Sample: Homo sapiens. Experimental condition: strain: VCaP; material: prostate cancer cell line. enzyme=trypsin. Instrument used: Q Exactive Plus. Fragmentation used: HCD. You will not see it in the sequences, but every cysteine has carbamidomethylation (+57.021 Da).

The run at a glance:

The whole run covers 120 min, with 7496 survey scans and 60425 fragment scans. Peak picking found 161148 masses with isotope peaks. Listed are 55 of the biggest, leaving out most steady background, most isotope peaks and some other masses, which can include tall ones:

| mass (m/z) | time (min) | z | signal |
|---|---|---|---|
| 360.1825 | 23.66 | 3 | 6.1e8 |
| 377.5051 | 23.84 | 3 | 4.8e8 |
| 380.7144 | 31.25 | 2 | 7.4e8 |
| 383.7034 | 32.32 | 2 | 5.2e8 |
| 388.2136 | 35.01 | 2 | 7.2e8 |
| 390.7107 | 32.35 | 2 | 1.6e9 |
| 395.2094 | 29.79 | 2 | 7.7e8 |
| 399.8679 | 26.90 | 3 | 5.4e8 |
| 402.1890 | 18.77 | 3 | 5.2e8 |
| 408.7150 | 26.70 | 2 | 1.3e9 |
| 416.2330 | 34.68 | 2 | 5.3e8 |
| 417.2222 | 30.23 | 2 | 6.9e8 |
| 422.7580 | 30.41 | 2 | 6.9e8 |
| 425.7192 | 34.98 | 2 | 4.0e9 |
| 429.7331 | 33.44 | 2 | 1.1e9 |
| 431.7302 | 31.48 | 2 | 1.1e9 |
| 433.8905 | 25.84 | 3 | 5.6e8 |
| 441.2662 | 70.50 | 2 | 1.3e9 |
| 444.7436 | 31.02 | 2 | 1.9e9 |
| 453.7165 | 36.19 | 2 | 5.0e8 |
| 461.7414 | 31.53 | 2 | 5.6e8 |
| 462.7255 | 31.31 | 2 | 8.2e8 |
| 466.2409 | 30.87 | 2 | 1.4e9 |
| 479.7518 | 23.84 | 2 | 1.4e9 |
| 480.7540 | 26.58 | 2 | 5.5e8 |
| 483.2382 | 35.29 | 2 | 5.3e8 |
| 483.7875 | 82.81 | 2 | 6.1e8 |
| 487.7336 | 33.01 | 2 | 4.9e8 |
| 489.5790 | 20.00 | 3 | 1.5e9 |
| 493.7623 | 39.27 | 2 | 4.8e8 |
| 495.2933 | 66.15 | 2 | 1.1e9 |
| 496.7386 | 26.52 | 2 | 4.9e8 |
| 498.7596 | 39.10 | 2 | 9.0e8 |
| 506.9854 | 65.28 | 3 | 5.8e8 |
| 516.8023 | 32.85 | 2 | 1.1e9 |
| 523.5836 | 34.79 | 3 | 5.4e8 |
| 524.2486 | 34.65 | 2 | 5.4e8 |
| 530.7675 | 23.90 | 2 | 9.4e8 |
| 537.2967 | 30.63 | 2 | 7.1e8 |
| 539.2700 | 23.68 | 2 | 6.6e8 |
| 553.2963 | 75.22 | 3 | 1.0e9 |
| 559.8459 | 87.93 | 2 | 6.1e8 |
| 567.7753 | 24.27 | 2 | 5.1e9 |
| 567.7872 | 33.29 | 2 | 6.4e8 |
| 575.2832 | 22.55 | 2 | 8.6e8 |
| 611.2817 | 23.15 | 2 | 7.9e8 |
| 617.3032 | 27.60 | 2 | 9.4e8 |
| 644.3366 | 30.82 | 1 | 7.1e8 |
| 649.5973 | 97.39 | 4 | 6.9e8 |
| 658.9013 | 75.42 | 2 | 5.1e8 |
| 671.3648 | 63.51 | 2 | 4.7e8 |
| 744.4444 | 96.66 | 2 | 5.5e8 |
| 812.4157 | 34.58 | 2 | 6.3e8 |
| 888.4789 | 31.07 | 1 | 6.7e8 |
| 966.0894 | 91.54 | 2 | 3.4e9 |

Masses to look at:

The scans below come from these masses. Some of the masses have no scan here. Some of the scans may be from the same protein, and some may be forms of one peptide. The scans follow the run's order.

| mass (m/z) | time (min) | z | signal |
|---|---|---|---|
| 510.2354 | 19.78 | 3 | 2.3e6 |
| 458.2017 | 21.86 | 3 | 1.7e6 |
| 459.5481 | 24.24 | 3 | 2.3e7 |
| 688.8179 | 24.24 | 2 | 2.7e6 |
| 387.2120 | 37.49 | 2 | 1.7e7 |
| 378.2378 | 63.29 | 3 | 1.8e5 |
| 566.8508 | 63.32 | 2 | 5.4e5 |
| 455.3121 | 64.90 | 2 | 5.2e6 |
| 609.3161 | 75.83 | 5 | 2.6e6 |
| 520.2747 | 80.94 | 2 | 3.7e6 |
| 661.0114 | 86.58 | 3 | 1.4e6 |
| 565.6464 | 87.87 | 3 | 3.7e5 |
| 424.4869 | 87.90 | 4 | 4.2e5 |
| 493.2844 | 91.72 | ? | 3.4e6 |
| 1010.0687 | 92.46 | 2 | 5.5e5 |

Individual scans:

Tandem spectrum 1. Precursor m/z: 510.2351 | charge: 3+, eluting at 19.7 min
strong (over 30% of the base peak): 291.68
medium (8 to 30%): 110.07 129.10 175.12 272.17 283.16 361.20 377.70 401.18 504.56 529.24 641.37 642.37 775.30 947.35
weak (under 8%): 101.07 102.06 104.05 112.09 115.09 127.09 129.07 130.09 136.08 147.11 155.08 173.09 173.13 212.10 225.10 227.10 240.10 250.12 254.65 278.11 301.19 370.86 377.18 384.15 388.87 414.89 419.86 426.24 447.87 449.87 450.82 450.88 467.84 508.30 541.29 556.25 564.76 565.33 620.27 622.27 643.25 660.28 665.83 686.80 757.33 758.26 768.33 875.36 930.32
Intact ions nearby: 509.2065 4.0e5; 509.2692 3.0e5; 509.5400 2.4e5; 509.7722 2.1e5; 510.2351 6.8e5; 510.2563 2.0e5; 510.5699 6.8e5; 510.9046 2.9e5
Interpreted peaks: y1 at 175.12, y2 at 272.17, y5(2+) at 291.68, y7(2+) at 377.70, y11(2+) at 622.27, y12(2+) at 686.80, b3 at 401.18, b4 at 529.24, b5 at 660.28, b6 at 775.30, b8 at 947.35, y4-17 at 508.30, y4-17(2+) at 254.65, y5-17(2+) at 283.16, y10-17(2+) at 556.25, b3-17 at 384.15, b5-17 at 643.25, b8-17 at 930.32, precursor-17(3+) at 504.56, internal GP-28 at 127.09, internal GP at 155.08, imm(Q) at 101.07, imm(E) at 102.06, imm(M) at 104.05, imm(R-17) at 112.09
Proposed peptide: REDQMDGDGPRPR [99%]
Protein: Surfeit locus protein 2 (SURF2, Q15527)

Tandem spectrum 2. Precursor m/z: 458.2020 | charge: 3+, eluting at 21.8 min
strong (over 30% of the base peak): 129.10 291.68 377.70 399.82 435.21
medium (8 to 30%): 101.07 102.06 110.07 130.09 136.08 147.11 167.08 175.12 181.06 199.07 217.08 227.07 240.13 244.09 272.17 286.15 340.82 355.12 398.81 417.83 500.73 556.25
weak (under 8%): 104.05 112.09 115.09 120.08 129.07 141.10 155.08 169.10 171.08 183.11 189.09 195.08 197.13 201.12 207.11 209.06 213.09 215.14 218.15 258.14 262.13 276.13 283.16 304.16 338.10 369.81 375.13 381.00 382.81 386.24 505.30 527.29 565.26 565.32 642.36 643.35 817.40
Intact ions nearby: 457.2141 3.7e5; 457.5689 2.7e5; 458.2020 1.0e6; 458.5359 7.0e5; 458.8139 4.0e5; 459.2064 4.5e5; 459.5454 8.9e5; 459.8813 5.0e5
Against scan 1, the neutral mass is about 156.10 Da lighter. Shared peaks include that scan's y1, y2, y5(2+) and y7(2+).
Interpreted peaks: y1 at 175.12, y2 at 272.17, y5(2+) at 291.68, y7(2+) at 377.70, y8(2+) at 435.21, y9(2+) at 500.73, y5-17 at 565.32, y5-17(2+) at 283.16, y10-17(2+) at 556.25, b2-18 at 227.07, b3-18 at 355.12, a1 at 102.06, a2 at 217.08, internal GP at 155.08, internal DQ at 244.09, internal DQM at 375.13, imm(Q) at 101.07, imm(M) at 104.05, imm(R-17) at 112.09
Proposed peptide: EDQMDGDGPRPR [99%]
Protein: Surfeit locus protein 2 (SURF2, Q15527)

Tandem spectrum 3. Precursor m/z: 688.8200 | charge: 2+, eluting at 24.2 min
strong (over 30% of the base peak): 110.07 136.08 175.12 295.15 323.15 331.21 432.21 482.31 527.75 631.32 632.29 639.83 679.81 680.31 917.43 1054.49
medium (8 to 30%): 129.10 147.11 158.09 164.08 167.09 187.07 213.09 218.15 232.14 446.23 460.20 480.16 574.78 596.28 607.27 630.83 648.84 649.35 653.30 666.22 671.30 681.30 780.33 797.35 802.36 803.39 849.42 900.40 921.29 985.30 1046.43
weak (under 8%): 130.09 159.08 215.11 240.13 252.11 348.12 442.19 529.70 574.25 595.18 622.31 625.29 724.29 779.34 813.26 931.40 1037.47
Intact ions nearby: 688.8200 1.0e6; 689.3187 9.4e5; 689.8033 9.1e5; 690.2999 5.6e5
Interpreted peaks: y1 at 175.12, y2 at 232.14, y3 at 331.21, y4 at 446.23, y7 at 803.39, y8 at 917.43, y9 at 1054.49, y9(2+) at 527.75, y10(2+) at 596.28, y12(2+) at 653.30, b4 at 323.15, b5 at 460.20, b6 at 574.25, b8 at 802.36, b9 at 931.40, b10 at 1046.43, y2-17 at 215.11, y8-17 at 900.40, y9-17 at 1037.47, b5-18 at 442.19, a3 at 158.09, a4 at 295.15, a5 at 432.21, precursor-18(2+) at 679.81, precursor-17(2+) at 680.31, internal HN at 252.11, imm(H) at 110.07
Proposed peptide: AGGHHNDLEDVGR [99%]
Protein: Alanine--tRNA ligase, mitochondrial (AARS2, Q5JTZ9)

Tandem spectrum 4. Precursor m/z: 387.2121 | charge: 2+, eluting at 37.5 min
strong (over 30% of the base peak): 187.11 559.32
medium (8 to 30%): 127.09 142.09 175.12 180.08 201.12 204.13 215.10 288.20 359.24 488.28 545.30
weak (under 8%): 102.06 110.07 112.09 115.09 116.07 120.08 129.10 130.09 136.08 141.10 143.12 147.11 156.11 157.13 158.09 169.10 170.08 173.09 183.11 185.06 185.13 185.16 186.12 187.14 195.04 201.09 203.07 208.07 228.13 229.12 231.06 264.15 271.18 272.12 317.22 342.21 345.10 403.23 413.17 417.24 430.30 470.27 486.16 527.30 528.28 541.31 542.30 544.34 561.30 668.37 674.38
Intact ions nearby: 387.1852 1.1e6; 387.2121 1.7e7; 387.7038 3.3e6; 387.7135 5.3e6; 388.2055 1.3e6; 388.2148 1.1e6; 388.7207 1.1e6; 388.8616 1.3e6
Interpreted peaks: y1 at 175.12, y2 at 288.20, y3 at 359.24, y4 at 488.28, y5 at 559.32, b2 at 215.10, y1-17 at 158.09, y2-17 at 271.18, y3-17 at 342.21, y4-18 at 470.27, y5-18 at 541.31, y5-17 at 542.30, a2 at 187.11, internal AL-28 at 157.13, internal AE-28 at 173.09, internal AL at 185.13, internal AE at 201.09, internal AEA at 272.12, imm(E) at 102.06, imm(R-17) at 112.09
Proposed peptide: DVAEALR [99%]
Protein: Alanine--tRNA ligase, mitochondrial (AARS2, Q5JTZ9) (or a close relative)

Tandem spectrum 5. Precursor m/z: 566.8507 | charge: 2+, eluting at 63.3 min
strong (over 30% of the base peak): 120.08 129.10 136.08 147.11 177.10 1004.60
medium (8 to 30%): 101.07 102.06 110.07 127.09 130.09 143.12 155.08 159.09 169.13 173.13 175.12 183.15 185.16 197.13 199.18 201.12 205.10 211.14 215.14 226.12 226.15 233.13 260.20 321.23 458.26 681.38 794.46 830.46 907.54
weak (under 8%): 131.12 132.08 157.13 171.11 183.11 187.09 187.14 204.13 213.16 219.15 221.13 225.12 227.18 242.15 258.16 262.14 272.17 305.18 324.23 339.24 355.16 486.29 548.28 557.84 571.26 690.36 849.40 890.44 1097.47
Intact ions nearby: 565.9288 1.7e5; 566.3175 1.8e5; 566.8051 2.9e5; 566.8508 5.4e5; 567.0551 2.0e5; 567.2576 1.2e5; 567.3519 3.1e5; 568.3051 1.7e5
Interpreted peaks: y1 at 175.12, y5 at 681.38, y6 at 794.46, y7 at 907.54, y8 at 1004.60, b2 at 226.15, b3 at 339.24, b3-18 at 321.23, b6-17(2+) at 324.23, precursor-18(2+) at 557.84, imm(Y) at 136.08
Proposed peptide: KPLILVYMR [99%]
Protein: Deubiquitinase OTUD6B (OTUD6B, Q8N6M0)

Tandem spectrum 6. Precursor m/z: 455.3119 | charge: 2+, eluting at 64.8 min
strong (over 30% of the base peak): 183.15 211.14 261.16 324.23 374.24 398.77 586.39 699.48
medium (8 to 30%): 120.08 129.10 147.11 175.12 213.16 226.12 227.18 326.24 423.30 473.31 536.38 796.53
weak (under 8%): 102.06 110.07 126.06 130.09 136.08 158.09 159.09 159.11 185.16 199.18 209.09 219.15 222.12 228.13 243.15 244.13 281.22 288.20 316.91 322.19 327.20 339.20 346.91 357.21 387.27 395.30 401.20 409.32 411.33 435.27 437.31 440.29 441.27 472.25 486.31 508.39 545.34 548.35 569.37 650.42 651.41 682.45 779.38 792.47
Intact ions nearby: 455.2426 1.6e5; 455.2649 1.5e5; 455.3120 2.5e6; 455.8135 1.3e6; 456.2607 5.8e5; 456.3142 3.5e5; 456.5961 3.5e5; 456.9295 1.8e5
Interpreted peaks: y1 at 147.11, y2 at 261.16, y3 at 374.24, y4 at 473.31, y5 at 586.39, y6 at 699.48, y7 at 796.53, y7(2+) at 398.77, b2 at 211.14, b3 at 324.23, b4 at 437.31, b5 at 536.38, y1-18 at 129.10, y1-17 at 130.09, y2-18 at 243.15, y2-17 at 244.13, y3-17 at 357.21, y5-17 at 569.37, y6-17 at 682.45, a2 at 183.15, a4 at 409.32, internal LV-28 at 185.16, internal IL-28 at 199.18, internal LV at 213.16, internal IL at 227.18, internal IN at 228.13, internal ILV at 326.24, internal VIN at 327.20, internal PILV at 423.30, internal LVIN at 440.29, internal PILVIN at 650.42
Proposed peptide: IPILVINK [99%]
Protein: STEAP1 protein (STEAP1, Q9UHE8) (or a close relative)

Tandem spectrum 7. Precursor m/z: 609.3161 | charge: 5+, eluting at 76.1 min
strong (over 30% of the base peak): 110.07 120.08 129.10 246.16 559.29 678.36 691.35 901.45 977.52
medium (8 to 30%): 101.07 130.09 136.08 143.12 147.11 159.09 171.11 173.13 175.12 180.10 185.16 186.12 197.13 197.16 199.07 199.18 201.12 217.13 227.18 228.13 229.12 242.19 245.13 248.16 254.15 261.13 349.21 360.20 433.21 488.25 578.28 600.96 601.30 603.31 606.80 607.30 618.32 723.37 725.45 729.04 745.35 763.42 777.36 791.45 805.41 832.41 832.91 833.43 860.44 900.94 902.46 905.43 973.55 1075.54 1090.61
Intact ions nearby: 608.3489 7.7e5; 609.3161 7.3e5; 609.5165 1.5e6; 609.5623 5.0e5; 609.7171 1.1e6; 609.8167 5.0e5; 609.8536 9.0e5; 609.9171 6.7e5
Interpreted peaks: y1 at 147.11, y2 at 248.16, y3 at 349.21, y5 at 578.28, y8 at 905.43, y10 at 1075.54, y11(2+) at 606.80, y15(2+) at 832.41, y16(2+) at 900.94, y16(3+) at 600.96, y19(3+) at 691.35, y20(3+) at 729.04, b2 at 261.13, b3 at 360.20, b4 at 488.25, b5 at 559.29, b7 at 745.35, b24(3+) at 860.44, y1-18 at 129.10, y1-17 at 130.09, b2-64 at 197.13, imm(Q) at 101.07, imm(H) at 110.07, y16(3+)+i at 601.30, y11(2+)+i at 607.30, y15(2+)+i at 832.91, y16(2+)+i at 901.45
Proposed peptide: LM(ox)VQAADLLSAIHNSLHHGIQAQNDTTK [99%]
Protein: N-alpha-acetyltransferase 35, NatC auxiliary subunit (NAA35, Q5VZE5)
Likely co-fragmented peptide: KIWLGLFDAR/2 at m/z 609.85, with y1 at 175.12, b2 at 242.19, y2 at 246.16, y6 at 678.36, y7 at 791.45, b8 at 973.55, y8 at 977.52

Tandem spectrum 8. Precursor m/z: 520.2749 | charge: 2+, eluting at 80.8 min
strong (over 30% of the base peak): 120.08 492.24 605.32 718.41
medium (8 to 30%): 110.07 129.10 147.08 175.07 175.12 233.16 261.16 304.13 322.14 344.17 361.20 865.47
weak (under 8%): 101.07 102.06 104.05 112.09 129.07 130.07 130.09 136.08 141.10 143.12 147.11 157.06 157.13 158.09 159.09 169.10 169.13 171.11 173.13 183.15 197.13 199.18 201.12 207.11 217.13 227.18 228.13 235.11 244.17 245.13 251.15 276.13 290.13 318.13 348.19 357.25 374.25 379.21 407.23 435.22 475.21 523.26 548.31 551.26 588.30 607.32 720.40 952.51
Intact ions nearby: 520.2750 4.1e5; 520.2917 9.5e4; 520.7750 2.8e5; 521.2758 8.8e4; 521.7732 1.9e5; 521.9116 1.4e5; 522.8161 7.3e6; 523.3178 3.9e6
Interpreted peaks: y1 at 175.12, y2 at 361.20, y3 at 492.24, y4 at 605.32, y5 at 718.41, y6 at 865.47, y7 at 952.51, b2 at 175.07, b3 at 322.14, b4 at 435.22, b5 at 548.31, y1-17 at 158.09, y2-17 at 344.17, y3-17 at 475.21, y4-17 at 588.30, b2-18 at 157.06, b3-18 at 304.13, a2 at 147.08, a4 at 407.23, internal LI-28 at 199.18, internal SF-28 at 207.11, internal IM-28 at 217.13, internal LI at 227.18, internal FL-28 at 233.16, internal SF at 235.11, internal IM at 245.13, internal FL at 261.16, internal MW-28 at 290.13, internal MW at 318.13, internal SFL at 348.19, internal FLI at 374.25, imm(M) at 104.05, imm(R-17) at 112.09, imm(F) at 120.08, imm(W) at 159.09
Proposed peptide: SSFLIMWR [99%]
Protein: Vacuolar protein-sorting-associated protein 25 (VPS25, Q9BRG1)

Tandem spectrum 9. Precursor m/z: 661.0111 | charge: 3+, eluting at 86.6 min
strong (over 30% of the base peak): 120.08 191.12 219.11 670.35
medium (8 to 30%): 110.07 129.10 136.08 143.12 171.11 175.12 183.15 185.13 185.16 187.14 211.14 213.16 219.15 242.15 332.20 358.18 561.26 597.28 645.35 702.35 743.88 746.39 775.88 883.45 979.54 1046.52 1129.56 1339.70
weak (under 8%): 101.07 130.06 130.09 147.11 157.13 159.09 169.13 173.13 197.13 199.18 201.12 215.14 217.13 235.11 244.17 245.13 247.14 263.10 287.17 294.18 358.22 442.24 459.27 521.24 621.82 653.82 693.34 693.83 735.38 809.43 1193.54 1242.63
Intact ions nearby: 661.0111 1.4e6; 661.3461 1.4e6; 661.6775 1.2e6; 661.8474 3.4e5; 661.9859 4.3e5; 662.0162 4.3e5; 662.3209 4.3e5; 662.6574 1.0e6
Interpreted peaks: y1 at 175.12, y4 at 459.27, y5 at 645.35, y6 at 746.39, y7 at 883.45, y7(2+) at 442.24, y8 at 1046.52, y9 at 1193.54, y9(2+) at 597.28, y10(2+) at 653.82, y11(2+) at 702.35, y12(2+) at 775.88, b2 at 219.11, b3 at 332.20, y9-64 at 1129.56, y10-64 at 1242.63, y10-64(2+) at 621.82, y11-64 at 1339.70, y11-64(2+) at 670.35, y11-18(2+) at 693.34, y11-17(2+) at 693.83, y12-64(2+) at 743.88, a2 at 191.12, internal GI-28 at 143.12, internal AL-28 at 157.13, internal GI at 171.11, internal PL-28 at 183.15, internal AL at 185.13, internal LV-28 at 185.16, internal PL at 211.14, internal LV at 213.16, internal FP-28 at 217.13, internal FP at 245.13, internal VF at 247.14, internal PLM(ox) at 358.18, internal PLM(ox)Y at 521.24, imm(H) at 110.07, imm(F) at 120.08, imm(Y) at 136.08, imm(W) at 159.09
Proposed peptide: FALVFPLM(ox)YHTWNGIR [99%]
Protein: Succinate dehydrogenase cytochrome b560 subunit, mitochondrial (SDHC, Q99643)

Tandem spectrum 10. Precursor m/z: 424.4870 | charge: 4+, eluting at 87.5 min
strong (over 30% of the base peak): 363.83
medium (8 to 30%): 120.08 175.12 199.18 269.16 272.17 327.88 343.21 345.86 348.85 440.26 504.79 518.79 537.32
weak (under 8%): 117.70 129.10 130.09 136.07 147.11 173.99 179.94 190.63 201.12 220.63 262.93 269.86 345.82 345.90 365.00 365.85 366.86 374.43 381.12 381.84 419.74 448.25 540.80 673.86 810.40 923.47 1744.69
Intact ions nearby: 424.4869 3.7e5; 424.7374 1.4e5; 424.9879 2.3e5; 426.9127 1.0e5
Interpreted peaks: y1 at 175.12, y2 at 272.17, y3 at 343.21, y4 at 440.26, y4(2+) at 220.63, b9 at 923.47, imm(F) at 120.08, imm(Y) at 136.07
Proposed peptide: YPHAAVNGLFLAPAPR as its M+1 isotope [90%]
Protein: ER membrane protein complex subunit 9 (EMC9, Q9Y3B6)

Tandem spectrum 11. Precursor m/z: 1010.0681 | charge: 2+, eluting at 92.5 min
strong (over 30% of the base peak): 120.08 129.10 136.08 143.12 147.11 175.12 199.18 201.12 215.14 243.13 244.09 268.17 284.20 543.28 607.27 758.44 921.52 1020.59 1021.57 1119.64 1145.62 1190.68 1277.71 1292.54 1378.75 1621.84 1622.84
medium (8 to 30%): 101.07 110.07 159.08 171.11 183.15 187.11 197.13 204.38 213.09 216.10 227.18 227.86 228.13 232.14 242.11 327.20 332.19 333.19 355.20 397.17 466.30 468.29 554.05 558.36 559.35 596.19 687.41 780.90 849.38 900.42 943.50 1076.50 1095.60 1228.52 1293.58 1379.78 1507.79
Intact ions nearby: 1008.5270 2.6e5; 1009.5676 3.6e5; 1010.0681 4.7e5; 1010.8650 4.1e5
Interpreted peaks: y1 at 175.12, y2 at 232.14, y3 at 333.19, y5 at 559.35, y6 at 687.41, y7 at 758.44, y8 at 921.52, y9 at 1020.59, y10 at 1119.64, y11 at 1190.68, y12 at 1277.71, y13 at 1378.75, y14 at 1507.79, y15 at 1621.84, b2 at 171.11, b3 at 284.20, a2 at 143.12, imm(Q) at 101.07, imm(Y) at 136.08, y15+i at 1622.84
Proposed peptide: GIIINETSAVVYAQLLTGR as its M+1 isotope [75%]; alternatively GIIIN(deam)ETSAVVYAQLLTGR [20%]
Protein: 5'-3' exoribonuclease 1 (XRN1, Q8IZH2)

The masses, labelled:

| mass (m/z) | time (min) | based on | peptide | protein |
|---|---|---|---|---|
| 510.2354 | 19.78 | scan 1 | REDQMDGDGPRPR | SURF2 |
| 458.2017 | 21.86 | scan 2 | EDQMDGDGPRPR | SURF2 |
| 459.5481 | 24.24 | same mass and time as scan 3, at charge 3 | AGGHHNDLEDVGR | AARS2 |
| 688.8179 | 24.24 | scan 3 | AGGHHNDLEDVGR | AARS2 |
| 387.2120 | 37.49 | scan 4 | DVAEALR | AARS2 (or a close relative) |
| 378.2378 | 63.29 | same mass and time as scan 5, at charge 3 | KPLILVYMR | OTUD6B |
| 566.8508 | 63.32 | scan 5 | KPLILVYMR | OTUD6B |
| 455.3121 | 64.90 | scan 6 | IPILVINK | STEAP1 (or a close relative) |
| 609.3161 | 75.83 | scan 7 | LM(ox)VQAADLLSAIHNSLHHGIQAQNDTTK | NAA35 |
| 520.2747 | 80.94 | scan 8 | SSFLIMWR | VPS25 |
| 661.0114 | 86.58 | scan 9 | FALVFPLM(ox)YHTWNGIR | SDHC |
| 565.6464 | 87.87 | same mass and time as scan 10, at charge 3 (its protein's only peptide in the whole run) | YPHAAVNGLFLAPAPR as its M+1 isotope | EMC9 (rests on one peptide) |
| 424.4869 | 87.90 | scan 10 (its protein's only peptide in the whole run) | YPHAAVNGLFLAPAPR as its M+1 isotope | EMC9 (rests on one peptide) |
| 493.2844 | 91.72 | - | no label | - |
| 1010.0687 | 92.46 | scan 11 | GIIINETSAVVYAQLLTGR as its M+1 isotope (uncertain) | XRN1 |

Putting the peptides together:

- Scans 1 and 2: 2 peptides of Surfeit locus protein 2 (SURF2, Q15527). These scans cover residues 135-147 of its 256 residues.
- Scans 3 and 4: 2 peptides of Alanine--tRNA ligase, mitochondrial (AARS2, Q5JTZ9). These scans cover residues 111-123 and 813-819 of its 985 residues. 1 of the peptides could also come from a close relative.